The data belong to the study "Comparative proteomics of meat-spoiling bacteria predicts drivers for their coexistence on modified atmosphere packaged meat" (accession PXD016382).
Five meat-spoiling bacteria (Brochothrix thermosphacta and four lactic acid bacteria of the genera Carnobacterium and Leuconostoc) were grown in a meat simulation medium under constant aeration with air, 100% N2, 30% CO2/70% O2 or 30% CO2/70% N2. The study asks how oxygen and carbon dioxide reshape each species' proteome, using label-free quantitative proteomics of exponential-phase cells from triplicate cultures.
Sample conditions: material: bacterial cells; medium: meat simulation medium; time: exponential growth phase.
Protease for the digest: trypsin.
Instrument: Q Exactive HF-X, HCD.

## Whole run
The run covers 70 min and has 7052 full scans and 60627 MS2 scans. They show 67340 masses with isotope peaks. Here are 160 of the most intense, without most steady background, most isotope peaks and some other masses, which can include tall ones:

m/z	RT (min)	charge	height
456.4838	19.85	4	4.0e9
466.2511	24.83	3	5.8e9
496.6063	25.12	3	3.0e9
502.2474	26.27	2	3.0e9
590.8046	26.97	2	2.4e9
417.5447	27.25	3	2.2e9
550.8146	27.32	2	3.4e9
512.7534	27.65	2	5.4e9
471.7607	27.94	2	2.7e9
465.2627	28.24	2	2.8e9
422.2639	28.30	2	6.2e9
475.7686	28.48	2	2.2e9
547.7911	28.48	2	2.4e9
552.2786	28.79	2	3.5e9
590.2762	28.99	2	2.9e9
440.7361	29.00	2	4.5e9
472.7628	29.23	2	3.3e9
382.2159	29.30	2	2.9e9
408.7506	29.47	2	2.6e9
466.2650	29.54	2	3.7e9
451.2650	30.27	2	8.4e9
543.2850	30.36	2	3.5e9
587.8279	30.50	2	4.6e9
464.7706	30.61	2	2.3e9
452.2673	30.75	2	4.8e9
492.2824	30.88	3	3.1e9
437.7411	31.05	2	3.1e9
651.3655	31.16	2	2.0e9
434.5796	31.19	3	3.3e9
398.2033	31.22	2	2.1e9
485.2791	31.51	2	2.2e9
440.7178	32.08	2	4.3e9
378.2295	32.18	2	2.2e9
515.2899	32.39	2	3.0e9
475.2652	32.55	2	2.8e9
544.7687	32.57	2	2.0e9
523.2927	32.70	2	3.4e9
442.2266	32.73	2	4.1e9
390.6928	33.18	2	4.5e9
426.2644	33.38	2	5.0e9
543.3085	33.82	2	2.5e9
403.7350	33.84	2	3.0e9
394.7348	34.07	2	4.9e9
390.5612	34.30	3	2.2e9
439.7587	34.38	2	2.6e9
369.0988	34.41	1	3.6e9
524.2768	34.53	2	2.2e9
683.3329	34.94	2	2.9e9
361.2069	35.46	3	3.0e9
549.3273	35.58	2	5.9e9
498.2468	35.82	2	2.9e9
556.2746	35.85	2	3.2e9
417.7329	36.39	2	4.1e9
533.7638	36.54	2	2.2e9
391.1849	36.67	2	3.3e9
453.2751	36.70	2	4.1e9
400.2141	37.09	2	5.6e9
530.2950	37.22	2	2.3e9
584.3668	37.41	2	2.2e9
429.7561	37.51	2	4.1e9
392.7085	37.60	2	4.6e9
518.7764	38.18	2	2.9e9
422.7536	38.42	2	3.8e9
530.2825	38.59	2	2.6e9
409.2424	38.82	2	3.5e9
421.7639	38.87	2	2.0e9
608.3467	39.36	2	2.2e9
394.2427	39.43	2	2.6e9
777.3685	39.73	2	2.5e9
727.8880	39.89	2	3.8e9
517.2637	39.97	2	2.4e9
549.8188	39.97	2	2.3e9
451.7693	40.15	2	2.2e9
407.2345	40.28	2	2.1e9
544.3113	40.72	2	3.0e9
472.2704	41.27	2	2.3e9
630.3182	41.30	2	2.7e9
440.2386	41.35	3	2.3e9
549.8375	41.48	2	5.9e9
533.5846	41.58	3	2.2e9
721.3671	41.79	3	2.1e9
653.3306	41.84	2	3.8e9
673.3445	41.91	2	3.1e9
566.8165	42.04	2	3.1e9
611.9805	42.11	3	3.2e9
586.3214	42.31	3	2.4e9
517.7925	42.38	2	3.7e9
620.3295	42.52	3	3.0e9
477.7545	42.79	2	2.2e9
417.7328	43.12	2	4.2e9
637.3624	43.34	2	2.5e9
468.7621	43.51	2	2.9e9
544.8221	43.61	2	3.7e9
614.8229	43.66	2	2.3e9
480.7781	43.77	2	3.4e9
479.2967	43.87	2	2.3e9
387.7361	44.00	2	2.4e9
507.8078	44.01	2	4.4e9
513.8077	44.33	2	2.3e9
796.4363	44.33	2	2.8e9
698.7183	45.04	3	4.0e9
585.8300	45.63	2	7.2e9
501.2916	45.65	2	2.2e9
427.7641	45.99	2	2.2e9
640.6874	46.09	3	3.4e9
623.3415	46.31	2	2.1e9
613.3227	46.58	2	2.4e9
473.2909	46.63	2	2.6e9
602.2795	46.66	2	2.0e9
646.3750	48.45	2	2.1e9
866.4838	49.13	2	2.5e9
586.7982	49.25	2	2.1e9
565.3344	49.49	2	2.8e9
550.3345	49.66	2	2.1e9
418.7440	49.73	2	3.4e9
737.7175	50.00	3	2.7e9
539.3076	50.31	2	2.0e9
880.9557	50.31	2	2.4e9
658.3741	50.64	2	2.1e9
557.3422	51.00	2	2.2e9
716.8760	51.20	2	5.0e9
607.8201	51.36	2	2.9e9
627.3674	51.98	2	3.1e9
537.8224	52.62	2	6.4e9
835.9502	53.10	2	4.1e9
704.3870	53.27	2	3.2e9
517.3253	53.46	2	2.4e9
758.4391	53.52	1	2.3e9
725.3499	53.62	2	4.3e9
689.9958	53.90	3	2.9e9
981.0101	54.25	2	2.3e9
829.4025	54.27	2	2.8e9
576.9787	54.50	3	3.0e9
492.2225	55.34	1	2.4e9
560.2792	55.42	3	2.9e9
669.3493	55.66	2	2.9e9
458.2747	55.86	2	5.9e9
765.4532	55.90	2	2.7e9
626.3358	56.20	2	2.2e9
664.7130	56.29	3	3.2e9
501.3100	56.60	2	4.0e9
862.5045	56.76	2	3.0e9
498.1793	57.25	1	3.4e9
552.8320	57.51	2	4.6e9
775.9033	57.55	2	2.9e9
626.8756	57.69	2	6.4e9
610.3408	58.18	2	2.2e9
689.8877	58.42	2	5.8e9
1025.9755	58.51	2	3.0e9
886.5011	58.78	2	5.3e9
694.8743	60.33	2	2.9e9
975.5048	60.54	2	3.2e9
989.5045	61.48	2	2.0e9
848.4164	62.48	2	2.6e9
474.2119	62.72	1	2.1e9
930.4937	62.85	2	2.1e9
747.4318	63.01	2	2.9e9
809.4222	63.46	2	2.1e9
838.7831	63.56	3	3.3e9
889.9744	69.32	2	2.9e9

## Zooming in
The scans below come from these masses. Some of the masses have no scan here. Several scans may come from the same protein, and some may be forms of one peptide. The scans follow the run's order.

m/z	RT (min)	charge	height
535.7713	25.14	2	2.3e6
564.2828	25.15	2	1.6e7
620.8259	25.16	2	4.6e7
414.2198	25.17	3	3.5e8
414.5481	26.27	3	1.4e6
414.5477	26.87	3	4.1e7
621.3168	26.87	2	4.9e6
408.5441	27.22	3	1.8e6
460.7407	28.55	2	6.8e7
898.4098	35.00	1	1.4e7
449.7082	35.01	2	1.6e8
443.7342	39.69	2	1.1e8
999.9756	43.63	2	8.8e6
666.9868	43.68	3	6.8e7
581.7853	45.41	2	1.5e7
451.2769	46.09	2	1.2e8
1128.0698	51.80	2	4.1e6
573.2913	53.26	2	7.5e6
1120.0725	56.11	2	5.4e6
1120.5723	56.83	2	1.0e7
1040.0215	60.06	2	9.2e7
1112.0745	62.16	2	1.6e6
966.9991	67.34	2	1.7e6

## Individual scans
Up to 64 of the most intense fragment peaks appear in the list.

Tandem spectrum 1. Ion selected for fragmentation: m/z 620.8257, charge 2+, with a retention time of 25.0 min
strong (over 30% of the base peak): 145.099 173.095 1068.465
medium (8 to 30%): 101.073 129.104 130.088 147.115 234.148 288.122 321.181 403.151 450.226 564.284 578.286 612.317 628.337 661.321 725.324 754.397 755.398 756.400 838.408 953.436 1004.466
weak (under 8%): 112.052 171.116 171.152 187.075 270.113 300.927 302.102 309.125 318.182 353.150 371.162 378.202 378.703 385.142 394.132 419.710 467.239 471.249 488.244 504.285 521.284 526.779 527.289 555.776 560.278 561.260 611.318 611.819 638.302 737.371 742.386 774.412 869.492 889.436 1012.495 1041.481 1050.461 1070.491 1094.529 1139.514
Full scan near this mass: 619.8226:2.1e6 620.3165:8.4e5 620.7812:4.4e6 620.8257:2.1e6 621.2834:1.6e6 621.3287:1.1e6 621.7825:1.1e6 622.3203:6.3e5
Putative peptide: IGESNHVSVGNK (0.90)
Ions assigned:
  147.12 y1
  318.18 y3
  504.29 y5
  471.25 y9(2+)
  564.28 y11(2+)
  171.12 b2
  638.30 b6
  737.37 b7
  1094.53 b11
  129.10 y1-H2O
  130.09 y1-NH3
  555.78 y11-NH3(2+)
  611.82 parent-H2O(2+)
  612.32 parent-NH3(2+)

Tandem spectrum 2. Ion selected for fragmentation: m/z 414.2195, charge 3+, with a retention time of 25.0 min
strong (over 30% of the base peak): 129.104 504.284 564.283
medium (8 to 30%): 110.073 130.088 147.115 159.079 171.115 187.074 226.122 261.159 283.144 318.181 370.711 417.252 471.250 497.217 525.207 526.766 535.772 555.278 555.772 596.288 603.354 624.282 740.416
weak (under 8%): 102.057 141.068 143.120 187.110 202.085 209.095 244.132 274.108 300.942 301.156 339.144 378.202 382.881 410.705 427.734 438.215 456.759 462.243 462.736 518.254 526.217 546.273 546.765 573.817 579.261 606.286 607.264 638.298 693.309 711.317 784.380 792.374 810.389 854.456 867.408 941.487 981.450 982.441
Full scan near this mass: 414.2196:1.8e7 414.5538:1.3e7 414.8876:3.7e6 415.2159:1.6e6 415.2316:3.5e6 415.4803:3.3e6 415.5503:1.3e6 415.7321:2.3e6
Same neutral mass as scan 1, in a different charge state and at about the same time. Recurring here: scan 1's b2, b6, y1, y3, y5, y9(2+) and y11(2+).
Putative peptide: IGESNHVSVGNK (0.99)
Ions assigned:
  147.12 y1
  261.16 y2
  318.18 y3
  417.25 y4
  504.28 y5
  603.35 y6
  740.42 y7
  370.71 y7(2+)
  854.46 y8
  427.73 y8(2+)
  941.49 y9
  471.25 y9(2+)
  535.77 y10(2+)
  564.28 y11(2+)
  171.12 b2
  638.30 b6
  129.10 y1-H2O
  130.09 y1-NH3
  244.13 y2-NH3
  301.16 y3-NH3
  462.24 y9-H2O(2+)
  462.74 y9-NH3(2+)
  526.77 y10-H2O(2+)
  555.28 y11-H2O(2+)
  555.77 y11-NH3(2+)
  143.12 a2
  159.08 internal-GE-CO
  187.07 internal-GE
  187.11 internal-VS
  202.09 internal-SN
  274.11 internal-GES
  339.14 internal-SNH
  438.22 internal-SNHV
  102.06 immonium E
  110.07 immonium H

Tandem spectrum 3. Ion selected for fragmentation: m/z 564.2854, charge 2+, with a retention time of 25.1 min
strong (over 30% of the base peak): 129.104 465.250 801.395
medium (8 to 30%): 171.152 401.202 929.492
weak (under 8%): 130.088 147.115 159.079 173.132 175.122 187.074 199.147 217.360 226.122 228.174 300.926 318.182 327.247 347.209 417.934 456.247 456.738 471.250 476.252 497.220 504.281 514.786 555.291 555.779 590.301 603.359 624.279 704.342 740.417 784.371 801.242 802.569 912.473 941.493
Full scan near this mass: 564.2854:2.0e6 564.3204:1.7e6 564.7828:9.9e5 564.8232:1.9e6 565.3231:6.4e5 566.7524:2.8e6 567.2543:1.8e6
Against scan 2, the neutral mass is about 113.08 Da lighter. The two peak together, so the shorter may have broken off the longer in the ion source. The peaks in common include that scan's y1, y3, y5, y6, y7, y9 and y9(2+).
Putative peptide: GESNHVSVGNK (0.75) or none of these (0.25)
Ions assigned:
  147.12 y1
  318.18 y3
  504.28 y5
  603.36 y6
  740.42 y7
  941.49 y9
  471.25 y9(2+)
  187.07 b2
  624.28 b6
  129.10 y1-H2O
  130.09 y1-NH3
  159.08 a2

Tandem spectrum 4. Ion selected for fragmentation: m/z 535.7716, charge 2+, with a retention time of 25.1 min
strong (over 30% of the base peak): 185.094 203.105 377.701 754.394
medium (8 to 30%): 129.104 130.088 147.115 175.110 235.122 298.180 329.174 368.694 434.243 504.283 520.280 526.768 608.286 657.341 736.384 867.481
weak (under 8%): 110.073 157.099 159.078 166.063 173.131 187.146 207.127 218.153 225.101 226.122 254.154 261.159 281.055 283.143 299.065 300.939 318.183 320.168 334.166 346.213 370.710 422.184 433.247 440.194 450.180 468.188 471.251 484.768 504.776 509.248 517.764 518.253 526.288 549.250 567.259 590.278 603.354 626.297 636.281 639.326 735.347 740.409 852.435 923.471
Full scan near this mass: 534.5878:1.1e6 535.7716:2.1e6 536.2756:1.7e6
Relative to scan 2, the neutral mass is about 170.11 Da lighter. The two peak together, so the shorter may have broken off the longer in the ion source. The peaks in common include scan 2's y1, y2, y3, y5, y6, y7, y7(2+) and y9(2+). Shifted by that mass: that scan's b6 to 468.19 (b4 here).
Putative peptide: ESNHVSVGNK (0.99)
Ions assigned:
  147.12 y1
  261.16 y2
  318.18 y3
  504.28 y5
  603.35 y6
  740.41 y7
  370.71 y7(2+)
  471.25 y9(2+)
  468.19 b4
  567.26 b5
  129.10 y1-H2O
  130.09 y1-NH3
  923.47 y9-H2O
  450.18 b4-H2O
  549.25 b5-H2O
  636.28 b6-H2O
  735.35 b7-H2O
  440.19 a4
  526.77 parent-H2O(2+)
  110.07 immonium H

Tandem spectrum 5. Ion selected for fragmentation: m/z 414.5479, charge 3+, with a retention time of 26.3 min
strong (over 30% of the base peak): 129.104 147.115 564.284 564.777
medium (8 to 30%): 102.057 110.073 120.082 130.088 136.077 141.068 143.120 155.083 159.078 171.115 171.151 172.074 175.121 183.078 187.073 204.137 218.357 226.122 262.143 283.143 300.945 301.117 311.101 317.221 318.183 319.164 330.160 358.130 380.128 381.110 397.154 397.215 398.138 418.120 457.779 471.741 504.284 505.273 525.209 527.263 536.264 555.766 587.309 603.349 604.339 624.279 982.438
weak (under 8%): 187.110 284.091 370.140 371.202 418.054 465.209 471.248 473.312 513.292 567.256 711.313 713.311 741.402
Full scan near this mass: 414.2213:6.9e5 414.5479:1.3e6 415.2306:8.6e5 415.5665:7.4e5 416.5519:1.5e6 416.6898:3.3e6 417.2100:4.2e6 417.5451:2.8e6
Relative to scan 1, the neutral mass is about 0.99 Da heavier. Recurring here: scan 1's b2 and y1. Shifted by that mass, divided by the ion's charge: scan 1's y3 to 319.16, y5 to 505.27, y9(2+) to 471.74, y11(2+) to 564.78.
Putative peptide: IGESNHVSVGN[Deamidated]K (0.99)
Ions assigned:
  147.12 y1
  262.14 y2
  319.16 y3
  505.27 y5
  604.34 y6
  741.40 y7
  371.20 y7(2+)
  471.74 y9(2+)
  536.26 y10(2+)
  564.78 y11(2+)
  171.12 b2
  129.10 y1-H2O
  130.09 y1-NH3
  587.31 y6-NH3
  527.26 y10-H2O(2+)
  555.77 y11-H2O(2+)
  143.12 a2
  102.06 immonium E
  110.07 immonium H

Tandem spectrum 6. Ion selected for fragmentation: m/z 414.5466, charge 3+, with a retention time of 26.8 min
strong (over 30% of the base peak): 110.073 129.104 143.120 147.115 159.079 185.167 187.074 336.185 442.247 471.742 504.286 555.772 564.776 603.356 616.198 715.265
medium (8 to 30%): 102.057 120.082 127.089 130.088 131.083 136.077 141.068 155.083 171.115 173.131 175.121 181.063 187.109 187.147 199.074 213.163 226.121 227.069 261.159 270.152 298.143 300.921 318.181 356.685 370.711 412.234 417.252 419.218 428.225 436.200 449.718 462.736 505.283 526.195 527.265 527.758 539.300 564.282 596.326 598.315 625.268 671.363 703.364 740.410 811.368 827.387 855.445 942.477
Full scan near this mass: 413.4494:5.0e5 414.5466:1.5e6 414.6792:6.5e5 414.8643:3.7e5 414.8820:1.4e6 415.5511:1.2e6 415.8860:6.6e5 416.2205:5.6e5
Same precursor as scan 5 and at about the same time. A modification may sit on another residue here, which would move the fragments between the two sites. The peaks in common include that scan's b2, y1, y9(2+) and y11(2+).
Putative peptide: IGESN[Deamidated]HVSVGNK (0.99)
Ions assigned:
  147.12 y1
  261.16 y2
  131.08 y2(2+)
  318.18 y3
  417.25 y4
  504.29 y5
  603.36 y6
  740.41 y7
  370.71 y7(2+)
  855.45 y8
  428.23 y8(2+)
  942.48 y9
  471.74 y9(2+)
  564.78 y11(2+)
  171.12 b2
  129.10 y1-H2O
  130.09 y1-NH3
  419.22 y8-H2O(2+)
  462.74 y9-H2O(2+)
  555.77 y11-H2O(2+)
  143.12 a2
  102.06 immonium E
  110.07 immonium H

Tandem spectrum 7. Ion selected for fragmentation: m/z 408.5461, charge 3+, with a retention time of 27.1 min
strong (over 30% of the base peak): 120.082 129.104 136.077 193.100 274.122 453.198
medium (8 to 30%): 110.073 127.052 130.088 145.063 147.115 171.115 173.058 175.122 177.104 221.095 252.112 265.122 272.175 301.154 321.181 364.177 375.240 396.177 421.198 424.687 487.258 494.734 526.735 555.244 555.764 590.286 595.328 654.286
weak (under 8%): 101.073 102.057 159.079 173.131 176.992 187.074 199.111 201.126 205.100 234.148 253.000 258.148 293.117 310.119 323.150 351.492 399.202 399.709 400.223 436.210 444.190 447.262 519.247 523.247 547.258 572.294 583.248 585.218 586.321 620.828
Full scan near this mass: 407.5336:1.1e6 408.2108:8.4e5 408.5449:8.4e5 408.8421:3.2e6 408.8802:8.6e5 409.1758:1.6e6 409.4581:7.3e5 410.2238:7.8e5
Putative peptide: IGESNHVSVGN[Ammonia-loss]K (0.40) or none of these (0.60)
Ions assigned:
  147.12 y1
  301.15 y3
  400.22 y4
  487.26 y5
  586.32 y6
  555.76 y11(2+)
  171.12 b2
  129.10 y1-H2O
  130.09 y1-NH3
  547.26 y11-NH3(2+)
  102.06 immonium E
  110.07 immonium H

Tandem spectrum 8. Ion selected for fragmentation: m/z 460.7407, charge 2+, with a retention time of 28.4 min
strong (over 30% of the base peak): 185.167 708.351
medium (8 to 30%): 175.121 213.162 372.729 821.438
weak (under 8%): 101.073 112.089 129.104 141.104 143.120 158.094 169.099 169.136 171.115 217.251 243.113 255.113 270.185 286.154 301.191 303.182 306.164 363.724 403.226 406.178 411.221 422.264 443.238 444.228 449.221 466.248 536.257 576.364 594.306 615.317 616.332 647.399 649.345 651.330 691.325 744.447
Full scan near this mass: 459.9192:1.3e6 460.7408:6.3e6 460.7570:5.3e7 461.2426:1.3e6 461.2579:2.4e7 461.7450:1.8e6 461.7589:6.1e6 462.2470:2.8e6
Putative peptide: DRLTEMR (0.90)
Ions assigned:
  175.12 y1
  306.16 y2
  536.26 y4
  649.35 y5
  403.23 y6(2+)
  615.32 b5
  158.09 y1-NH3
  255.11 b2-NH3
  112.09 immonium R-NH3
Probably co-isolated: VLGGQYQR (2+), giving b2 213.16, b3 270.19, y2 303.18, y3 466.25, y4 594.31, y5 651.33, y6 708.35, y7 821.44

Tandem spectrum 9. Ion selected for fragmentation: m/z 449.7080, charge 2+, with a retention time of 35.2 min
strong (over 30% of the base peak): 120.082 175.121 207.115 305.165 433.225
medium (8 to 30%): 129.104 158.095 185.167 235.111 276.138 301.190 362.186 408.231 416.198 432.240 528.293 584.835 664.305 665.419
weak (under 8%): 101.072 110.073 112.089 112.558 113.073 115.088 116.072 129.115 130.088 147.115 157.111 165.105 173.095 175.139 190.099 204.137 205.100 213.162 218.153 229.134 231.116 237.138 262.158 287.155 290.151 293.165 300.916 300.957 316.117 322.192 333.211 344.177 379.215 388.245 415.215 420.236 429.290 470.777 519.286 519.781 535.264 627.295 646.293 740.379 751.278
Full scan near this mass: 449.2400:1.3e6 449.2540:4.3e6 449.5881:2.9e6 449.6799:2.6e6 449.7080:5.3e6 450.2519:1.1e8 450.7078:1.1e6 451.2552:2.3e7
Putative peptide: SFEDAMAK (0.99)
Ions assigned:
  147.12 y1
  218.15 y2
  420.24 y4
  535.26 y5
  664.31 y6
  235.11 b2
  129.10 y1-H2O
  130.09 y1-NH3
  646.29 y6-H2O
  207.12 a2
  316.12 internal-EDA
  120.08 immonium F

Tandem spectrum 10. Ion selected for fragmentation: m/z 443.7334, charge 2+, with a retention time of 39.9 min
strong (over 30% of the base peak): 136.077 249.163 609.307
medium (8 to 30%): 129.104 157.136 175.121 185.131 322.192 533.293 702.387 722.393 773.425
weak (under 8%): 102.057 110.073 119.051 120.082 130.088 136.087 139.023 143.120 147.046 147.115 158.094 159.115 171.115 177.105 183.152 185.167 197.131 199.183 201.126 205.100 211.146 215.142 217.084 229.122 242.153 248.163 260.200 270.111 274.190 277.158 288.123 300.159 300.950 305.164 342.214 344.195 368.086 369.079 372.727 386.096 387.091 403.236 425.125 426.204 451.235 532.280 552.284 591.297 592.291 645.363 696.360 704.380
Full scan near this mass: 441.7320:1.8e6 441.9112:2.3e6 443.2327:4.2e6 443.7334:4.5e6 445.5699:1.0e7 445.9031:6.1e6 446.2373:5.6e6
Putative peptide: YLGTEFR as its M+1 isotope (0.99)
Ions assigned:
  175.12 y1
  322.19 y2
  451.24 y3
  552.28 y4
  609.31 y5
  722.39 y6
  277.16 b2
  158.09 y1-NH3
  305.16 y2-NH3
  591.30 y5-H2O
  704.38 y6-H2O
  249.16 a2
  143.12 internal-LG-CO
  171.12 internal-LG
  270.11 internal-GTE-H2O
  288.12 internal-GTE
  102.06 immonium E
  120.08 immonium F
  136.08 immonium Y

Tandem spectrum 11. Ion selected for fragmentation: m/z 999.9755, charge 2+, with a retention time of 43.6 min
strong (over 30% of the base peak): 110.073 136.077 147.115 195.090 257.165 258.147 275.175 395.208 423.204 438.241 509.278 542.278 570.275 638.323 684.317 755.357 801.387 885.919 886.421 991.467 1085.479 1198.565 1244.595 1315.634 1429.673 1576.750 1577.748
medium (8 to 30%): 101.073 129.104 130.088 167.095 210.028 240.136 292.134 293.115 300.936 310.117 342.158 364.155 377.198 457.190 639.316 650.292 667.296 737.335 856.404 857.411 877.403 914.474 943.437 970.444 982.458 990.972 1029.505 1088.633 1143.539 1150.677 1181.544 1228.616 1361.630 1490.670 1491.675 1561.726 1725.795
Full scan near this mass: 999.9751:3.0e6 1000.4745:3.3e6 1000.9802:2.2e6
Putative peptide: IDGHFNATNDIYEAYQK (0.99)
Ions assigned:
  147.12 y1
  275.18 y2
  438.24 y3
  509.28 y4
  638.32 y5
  801.39 y6
  914.47 y7
  1029.51 y8
  1143.54 y9
  1244.60 y10
  1315.63 y11
  1429.67 y12
  1576.75 y13
  857.41 y14(2+)
  885.92 y15(2+)
  943.44 y16(2+)
  423.20 b4
  570.28 b5
  684.32 b6
  755.36 b7
  856.40 b8
  970.44 b9
  1085.48 b10
  1198.57 b11
  1361.63 b12
  1490.67 b13
  129.10 y1-H2O
  130.09 y1-NH3
  257.17 y2-H2O
  877.40 y15-NH3(2+)
  667.30 b6-NH3
  1181.54 b11-NH3
  258.15 a3
  395.21 a4
  542.28 a5
  990.97 parent-H2O(2+)
  991.47 parent-NH3(2+)
  167.10 internal-GH-CO
  195.09 internal-GH
  292.13 internal-YQ
  293.12 internal-YE
  310.12 internal-DGH
  342.16 internal-GHF
  364.16 internal-YEA
  457.19 internal-DGHF
  101.07 immonium Q
  110.07 immonium H
  136.08 immonium Y
  886.42 y15(2+) iso1
  1491.68 b13 iso1
  1577.75 y13 iso1

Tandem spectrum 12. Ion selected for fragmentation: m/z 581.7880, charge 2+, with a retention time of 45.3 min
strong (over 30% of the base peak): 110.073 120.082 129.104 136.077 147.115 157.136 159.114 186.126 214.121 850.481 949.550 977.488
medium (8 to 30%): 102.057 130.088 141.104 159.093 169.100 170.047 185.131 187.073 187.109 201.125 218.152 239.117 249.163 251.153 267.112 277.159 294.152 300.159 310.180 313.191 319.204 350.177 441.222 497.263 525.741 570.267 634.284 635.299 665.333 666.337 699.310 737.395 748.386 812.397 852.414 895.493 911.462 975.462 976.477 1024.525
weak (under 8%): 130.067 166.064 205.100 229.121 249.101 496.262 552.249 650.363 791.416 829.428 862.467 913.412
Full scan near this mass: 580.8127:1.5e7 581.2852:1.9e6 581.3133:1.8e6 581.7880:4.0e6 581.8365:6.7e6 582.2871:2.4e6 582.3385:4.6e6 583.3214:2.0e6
Putative peptide: SVYLEEFM[Oxidation]K as its M+1 isotope (0.99)
Ions assigned:
  147.12 y1
  294.15 y2
  441.22 y3
  570.27 y4
  699.31 y5
  812.40 y6
  975.46 y7
  187.11 b2
  350.18 b3
  129.10 y1-H2O
  130.09 y1-NH3
  911.46 y7-CH4SO
  169.10 b2-H2O
  159.11 a2
  102.06 immonium E
  120.08 immonium F
  136.08 immonium Y

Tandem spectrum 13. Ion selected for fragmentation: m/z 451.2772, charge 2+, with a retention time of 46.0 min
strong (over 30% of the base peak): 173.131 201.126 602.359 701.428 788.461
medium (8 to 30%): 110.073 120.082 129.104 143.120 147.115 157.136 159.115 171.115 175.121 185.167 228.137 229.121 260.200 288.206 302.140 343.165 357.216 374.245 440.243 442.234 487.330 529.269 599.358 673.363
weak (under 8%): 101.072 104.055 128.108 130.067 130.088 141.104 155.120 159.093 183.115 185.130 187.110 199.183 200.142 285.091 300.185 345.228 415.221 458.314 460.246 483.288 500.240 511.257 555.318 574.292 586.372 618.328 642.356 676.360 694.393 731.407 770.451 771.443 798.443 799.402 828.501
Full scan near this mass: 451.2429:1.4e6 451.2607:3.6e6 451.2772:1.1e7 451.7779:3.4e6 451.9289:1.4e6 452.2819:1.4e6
Putative peptide: ISVDINIK (0.99)
Ions assigned:
  147.12 y1
  260.20 y2
  374.25 y3
  487.33 y4
  602.36 y5
  701.43 y6
  788.46 y7
  201.13 b2
  415.22 b4
  642.36 b6
  129.10 y1-H2O
  130.09 y1-NH3
  357.22 y3-NH3
  770.45 y7-H2O
  183.12 b2-H2O
  173.13 a2
  159.12 internal-SV-CO
  187.11 internal-SV
  200.14 internal-IN-CO
  228.14 internal-IN
  229.12 internal-DI
  302.14 internal-SVD
  343.17 internal-DIN
  442.23 internal-VDIN
Probably co-isolated: APFAHELQIAVR (3+), giving y1 175.12, y3 345.23, y4 458.31, y5 586.37, y7 828.50

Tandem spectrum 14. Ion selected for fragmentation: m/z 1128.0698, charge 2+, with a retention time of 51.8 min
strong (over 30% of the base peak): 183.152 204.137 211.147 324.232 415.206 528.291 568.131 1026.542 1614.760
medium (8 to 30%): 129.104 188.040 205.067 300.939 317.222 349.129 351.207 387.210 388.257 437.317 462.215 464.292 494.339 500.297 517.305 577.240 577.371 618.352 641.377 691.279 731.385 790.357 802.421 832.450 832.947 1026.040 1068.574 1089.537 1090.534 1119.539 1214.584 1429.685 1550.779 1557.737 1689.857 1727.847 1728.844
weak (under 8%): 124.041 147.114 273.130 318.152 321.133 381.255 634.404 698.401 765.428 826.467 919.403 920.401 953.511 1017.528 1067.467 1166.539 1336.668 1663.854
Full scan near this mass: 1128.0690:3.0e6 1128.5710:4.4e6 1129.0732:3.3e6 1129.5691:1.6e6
Putative peptide: GM[Oxidation]PIILGGASQNM[Oxidation]STFTEAIGK (0.99)
Ions assigned:
  147.11 y1
  204.14 y2
  317.22 y3
  388.26 y4
  517.31 y5
  618.35 y6
  765.43 y7
  953.51 y9
  1214.58 y11
  1429.69 y13
  1557.74 y15
  1614.76 y16
  1727.85 y17
  1026.04 y20(2+)
  205.07 b2
  415.21 b4
  528.29 b5
  641.38 b6
  698.40 b7
  129.10 y1-H2O
  1663.85 y17-CH4SO
  1017.53 y20-NH3(2+)
  351.21 b4-CH4SO
  464.29 b5-CH4SO
  634.40 b7-CH4SO
  387.21 a4
  500.30 a5
  324.23 internal-PII
  437.32 internal-PIIL
  494.34 internal-PIILG
  1026.54 y20(2+) iso1
  1728.84 y17 iso1

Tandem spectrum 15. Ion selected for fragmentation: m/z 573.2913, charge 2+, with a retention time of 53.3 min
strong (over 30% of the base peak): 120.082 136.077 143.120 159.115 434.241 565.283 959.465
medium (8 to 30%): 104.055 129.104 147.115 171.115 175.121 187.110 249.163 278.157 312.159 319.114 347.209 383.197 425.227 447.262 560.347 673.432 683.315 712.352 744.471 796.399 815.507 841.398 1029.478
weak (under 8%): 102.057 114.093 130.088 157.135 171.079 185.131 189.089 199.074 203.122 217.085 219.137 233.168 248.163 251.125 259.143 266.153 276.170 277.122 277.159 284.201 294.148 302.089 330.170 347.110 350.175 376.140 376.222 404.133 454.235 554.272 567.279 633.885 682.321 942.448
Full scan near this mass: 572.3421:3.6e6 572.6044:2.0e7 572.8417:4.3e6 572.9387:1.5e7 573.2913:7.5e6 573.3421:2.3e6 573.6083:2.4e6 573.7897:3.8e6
Putative peptide: SVYLEEFMK (0.99)
Ions assigned:
  147.12 y1
  278.16 y2
  425.23 y3
  554.27 y4
  683.32 y5
  796.40 y6
  959.47 y7
  187.11 b2
  350.18 b3
  129.10 y1-H2O
  130.09 y1-NH3
  942.45 y7-NH3
  159.12 a2
  249.16 internal-YL-CO
  277.12 internal-EF
  277.16 internal-YL
  102.06 immonium E
  104.06 immonium M
  120.08 immonium F
  136.08 immonium Y
Probably co-isolated: ESLAAILAQTK (2+), giving b2 217.09, y2 248.16, b3 330.17, y3 376.22, y4 447.26, y5 560.35, y6 673.43, y7 744.47, y8 815.51

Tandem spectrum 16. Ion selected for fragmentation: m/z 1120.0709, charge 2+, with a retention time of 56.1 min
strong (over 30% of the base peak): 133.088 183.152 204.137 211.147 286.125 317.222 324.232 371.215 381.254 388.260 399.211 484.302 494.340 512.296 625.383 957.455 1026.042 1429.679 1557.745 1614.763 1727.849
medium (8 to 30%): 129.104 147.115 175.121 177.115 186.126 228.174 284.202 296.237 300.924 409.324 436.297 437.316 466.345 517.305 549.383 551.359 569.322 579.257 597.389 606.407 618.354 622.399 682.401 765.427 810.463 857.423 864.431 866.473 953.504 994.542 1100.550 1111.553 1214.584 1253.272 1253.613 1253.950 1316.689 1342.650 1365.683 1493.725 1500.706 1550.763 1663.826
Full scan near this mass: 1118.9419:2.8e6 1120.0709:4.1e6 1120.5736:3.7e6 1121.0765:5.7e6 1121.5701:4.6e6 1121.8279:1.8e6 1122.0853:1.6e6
Relative to scan 14, the neutral mass is about 16.00 Da lighter. The peaks in common include that scan's y7, y9, y11, y13, y15, y16, y17 and y20(2+). Shifted by that mass: scan 14's b4 to 399.21, b5 to 512.30, b6 to 625.38, b7 to 682.40.
Putative peptide: GMPIILGGASQNM[Oxidation]STFTEAIGK (0.99)
Ions assigned:
  147.12 y1
  204.14 y2
  317.22 y3
  388.26 y4
  517.31 y5
  618.35 y6
  765.43 y7
  866.47 y8
  953.50 y9
  1100.55 y10
  1214.58 y11
  1342.65 y12
  1429.68 y13
  1500.71 y14
  1557.75 y15
  1614.76 y16
  1727.85 y17
  864.43 y17(2+)
  1026.04 y20(2+)
  286.13 b3
  399.21 b4
  512.30 b5
  625.38 b6
  682.40 b7
  810.46 b9
  129.10 y1-H2O
  186.13 y2-H2O
  1365.68 y13-CH4SO
  1550.76 y16-CH4SO
  371.22 a4
  484.30 a5
  597.39 a6
  1111.55 parent-NH3(2+)
  183.15 internal-PI-CO
  211.15 internal-PI
  284.20 internal-ILG
  324.23 internal-PII
  437.32 internal-PIIL
  494.34 internal-PIILG
  551.36 internal-PIILGG

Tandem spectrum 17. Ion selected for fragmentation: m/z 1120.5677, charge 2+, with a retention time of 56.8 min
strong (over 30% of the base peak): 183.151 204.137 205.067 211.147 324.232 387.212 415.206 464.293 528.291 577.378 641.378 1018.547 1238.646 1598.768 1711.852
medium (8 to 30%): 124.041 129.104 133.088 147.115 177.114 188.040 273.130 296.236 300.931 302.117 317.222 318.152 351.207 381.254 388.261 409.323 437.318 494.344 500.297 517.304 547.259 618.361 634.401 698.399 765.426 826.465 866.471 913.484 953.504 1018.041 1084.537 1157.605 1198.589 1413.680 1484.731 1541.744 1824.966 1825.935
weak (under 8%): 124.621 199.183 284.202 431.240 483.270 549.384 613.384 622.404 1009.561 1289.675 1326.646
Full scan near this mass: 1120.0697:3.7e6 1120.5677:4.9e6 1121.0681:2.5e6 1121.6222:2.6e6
Putative peptide: GM[Oxidation]PIILGGASQNMSTFTEAIGK as its M+1 isotope (0.99)
Ions assigned:
  147.12 y1
  204.14 y2
  317.22 y3
  388.26 y4
  517.30 y5
  765.43 y7
  866.47 y8
  953.50 y9
  1084.54 y10
  1198.59 y11
  1326.65 y12
  1413.68 y13
  1484.73 y14
  1541.74 y15
  1598.77 y16
  1711.85 y17
  1018.04 y20(2+)
  205.07 b2
  302.12 b3
  415.21 b4
  528.29 b5
  641.38 b6
  698.40 b7
  826.47 b9
  913.48 b10
  129.10 y1-H2O
  351.21 b4-CH4SO
  464.29 b5-CH4SO
  577.38 b6-CH4SO
  634.40 b7-CH4SO
  387.21 a4
  500.30 a5
  613.38 a6
  183.15 internal-PI-CO
  211.15 internal-PI
  284.20 internal-ILG
  324.23 internal-PII
  437.32 internal-PIIL
  494.34 internal-PIILG
  1018.55 y20(2+) iso1

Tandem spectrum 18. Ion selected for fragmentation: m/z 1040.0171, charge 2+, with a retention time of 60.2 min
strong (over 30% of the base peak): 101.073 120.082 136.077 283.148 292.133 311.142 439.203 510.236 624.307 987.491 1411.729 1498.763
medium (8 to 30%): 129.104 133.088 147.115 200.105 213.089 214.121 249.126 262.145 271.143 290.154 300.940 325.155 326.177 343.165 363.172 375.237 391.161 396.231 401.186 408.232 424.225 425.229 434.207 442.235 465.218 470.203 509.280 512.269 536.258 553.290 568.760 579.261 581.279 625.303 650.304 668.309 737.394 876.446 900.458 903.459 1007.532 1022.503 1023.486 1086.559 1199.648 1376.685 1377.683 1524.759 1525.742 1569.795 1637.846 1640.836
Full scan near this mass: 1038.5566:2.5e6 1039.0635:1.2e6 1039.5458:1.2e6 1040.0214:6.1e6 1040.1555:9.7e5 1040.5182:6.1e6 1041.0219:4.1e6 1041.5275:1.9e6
Putative peptide: FYQAASPDIVSYIDTNFK (0.99)
Ions assigned:
  147.12 y1
  408.23 y3
  509.28 y4
  624.31 y5
  737.39 y6
  900.46 y7
  987.49 y8
  1086.56 y9
  1199.65 y10
  1411.73 y12
  1498.76 y13
  1569.80 y14
  1640.84 y15
  311.14 b2
  439.20 b3
  510.24 b4
  581.28 b5
  668.31 b6
  129.10 y1-H2O
  876.45 y16-NH3(2+)
  650.30 b6-H2O
  283.15 a2
  200.11 internal-QA
  213.09 internal-PD
  271.14 internal-QAA
  292.13 internal-YQ
  326.18 internal-PDI
  363.17 internal-YQA
  434.21 internal-YQAA
  101.07 immonium Q
  120.08 immonium F
  136.08 immonium Y

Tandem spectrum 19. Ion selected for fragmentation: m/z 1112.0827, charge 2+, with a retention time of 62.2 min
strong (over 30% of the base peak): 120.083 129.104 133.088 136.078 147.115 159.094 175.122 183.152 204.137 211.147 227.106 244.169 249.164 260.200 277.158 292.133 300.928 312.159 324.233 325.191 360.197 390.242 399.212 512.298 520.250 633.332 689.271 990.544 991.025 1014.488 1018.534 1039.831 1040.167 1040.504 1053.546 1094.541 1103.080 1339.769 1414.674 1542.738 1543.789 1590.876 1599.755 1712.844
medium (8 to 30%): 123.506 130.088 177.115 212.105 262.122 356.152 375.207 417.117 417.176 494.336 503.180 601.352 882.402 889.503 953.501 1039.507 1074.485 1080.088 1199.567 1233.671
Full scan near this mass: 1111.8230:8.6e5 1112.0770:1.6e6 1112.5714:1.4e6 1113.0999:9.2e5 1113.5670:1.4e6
Relative to scan 16, this peptide measures about 15.98 Da lighter. Shared peaks include scan 16's b4, b5, y1, y2 and y9.
Putative peptide: GMPIILGGASQNMSTFTEAIGK (0.60) or none of these (0.40)
Ions assigned:
  147.12 y1
  204.14 y2
  953.50 y9
  399.21 b4
  512.30 b5
  129.10 y1-H2O
  130.09 y1-NH3
  1103.08 parent-H2O(2+)
  120.08 immonium F

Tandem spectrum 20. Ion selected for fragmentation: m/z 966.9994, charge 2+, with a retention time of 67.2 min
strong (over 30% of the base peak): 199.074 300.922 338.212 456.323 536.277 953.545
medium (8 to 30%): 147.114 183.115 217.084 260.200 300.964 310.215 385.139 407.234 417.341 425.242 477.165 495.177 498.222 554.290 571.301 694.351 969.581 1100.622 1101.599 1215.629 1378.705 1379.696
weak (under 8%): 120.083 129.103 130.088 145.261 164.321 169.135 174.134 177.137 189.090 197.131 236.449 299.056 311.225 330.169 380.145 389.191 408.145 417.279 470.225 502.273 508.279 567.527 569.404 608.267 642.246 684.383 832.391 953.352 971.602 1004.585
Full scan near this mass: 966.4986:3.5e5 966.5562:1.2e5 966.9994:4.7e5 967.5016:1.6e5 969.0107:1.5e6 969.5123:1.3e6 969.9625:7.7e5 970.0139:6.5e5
Putative peptide: not identified

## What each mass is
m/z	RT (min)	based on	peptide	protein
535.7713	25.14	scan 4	ESNHVSVGNK	Bacterial archaeo-eukaryotic release factor family 6 domain-containing protein (A0A9Q3SZV1)
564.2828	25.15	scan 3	GESNHVSVGNK (uncertain)	Bacterial archaeo-eukaryotic release factor family 6 domain-containing protein (A0A9Q3SZV1), if the peptide is right
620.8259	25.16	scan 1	IGESNHVSVGNK	Bacterial archaeo-eukaryotic release factor family 6 domain-containing protein (A0A9Q3SZV1)
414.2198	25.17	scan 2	IGESNHVSVGNK	Bacterial archaeo-eukaryotic release factor family 6 domain-containing protein (A0A9Q3SZV1)
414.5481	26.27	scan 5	IGESNHVSVGN[Deamidated]K	Bacterial archaeo-eukaryotic release factor family 6 domain-containing protein (A0A9Q3SZV1)
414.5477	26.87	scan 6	IGESN[Deamidated]HVSVGNK	Bacterial archaeo-eukaryotic release factor family 6 domain-containing protein (A0A9Q3SZV1)
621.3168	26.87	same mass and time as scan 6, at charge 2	IGESN[Deamidated]HVSVGNK	Bacterial archaeo-eukaryotic release factor family 6 domain-containing protein (A0A9Q3SZV1)
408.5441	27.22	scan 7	IGESNHVSVGN[Ammonia-loss]K (only a guess)	Bacterial archaeo-eukaryotic release factor family 6 domain-containing protein (A0A9Q3SZV1), if the peptide is right
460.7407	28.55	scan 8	DRLTEMR	Bacterial archaeo-eukaryotic release factor family 6 domain-containing protein (A0A9Q3SZV1)
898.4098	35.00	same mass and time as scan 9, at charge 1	SFEDAMAK	Bacterial archaeo-eukaryotic release factor family 6 domain-containing protein (A0A9Q3SZV1)
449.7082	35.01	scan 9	SFEDAMAK	Bacterial archaeo-eukaryotic release factor family 6 domain-containing protein (A0A9Q3SZV1)
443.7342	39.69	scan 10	YLGTEFR as its M+1 isotope	Bacterial archaeo-eukaryotic release factor family 6 domain-containing protein (A0A9Q3SZV1)
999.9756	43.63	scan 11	IDGHFNATNDIYEAYQK	Bacterial archaeo-eukaryotic release factor family 6 domain-containing protein (A0A9Q3SZV1)
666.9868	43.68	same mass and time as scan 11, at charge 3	IDGHFNATNDIYEAYQK	Bacterial archaeo-eukaryotic release factor family 6 domain-containing protein (A0A9Q3SZV1)
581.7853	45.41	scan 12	SVYLEEFM[Oxidation]K as its M+1 isotope	Bacterial archaeo-eukaryotic release factor family 6 domain-containing protein (A0A9Q3SZV1)
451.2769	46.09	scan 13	ISVDINIK	Bacterial archaeo-eukaryotic release factor family 6 domain-containing protein (A0A9Q3SZV1)
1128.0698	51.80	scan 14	GM[Oxidation]PIILGGASQNM[Oxidation]STFTEAIGK	Bacterial archaeo-eukaryotic release factor family 6 domain-containing protein (A0A9Q3SZV1)
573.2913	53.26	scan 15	SVYLEEFMK	Bacterial archaeo-eukaryotic release factor family 6 domain-containing protein (A0A9Q3SZV1)
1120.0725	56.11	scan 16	GMPIILGGASQNM[Oxidation]STFTEAIGK	Bacterial archaeo-eukaryotic release factor family 6 domain-containing protein (A0A9Q3SZV1)
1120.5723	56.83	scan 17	GM[Oxidation]PIILGGASQNMSTFTEAIGK as its M+1 isotope	Bacterial archaeo-eukaryotic release factor family 6 domain-containing protein (A0A9Q3SZV1)
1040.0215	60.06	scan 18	FYQAASPDIVSYIDTNFK	Bacterial archaeo-eukaryotic release factor family 6 domain-containing protein (A0A9Q3SZV1)
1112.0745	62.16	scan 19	GMPIILGGASQNMSTFTEAIGK (uncertain)	Bacterial archaeo-eukaryotic release factor family 6 domain-containing protein (A0A9Q3SZV1), if the peptide is right
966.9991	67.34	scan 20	unknown	-

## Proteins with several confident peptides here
- Scans 1, 2, 4, 5, 6, 8, 9, 10, 11, 12, 13, 14, 15, 16, 17 and 18: 10 peptides of Bacterial archaeo-eukaryotic release factor family 6 domain-containing protein (KIJ12_08685, A0A9Q3SZV1). These scans cover residues 3-11, 48-70, 154-172, 193-232 and 243-259 of its 262 residues. Scans 3, 7 and 19 may belong here too.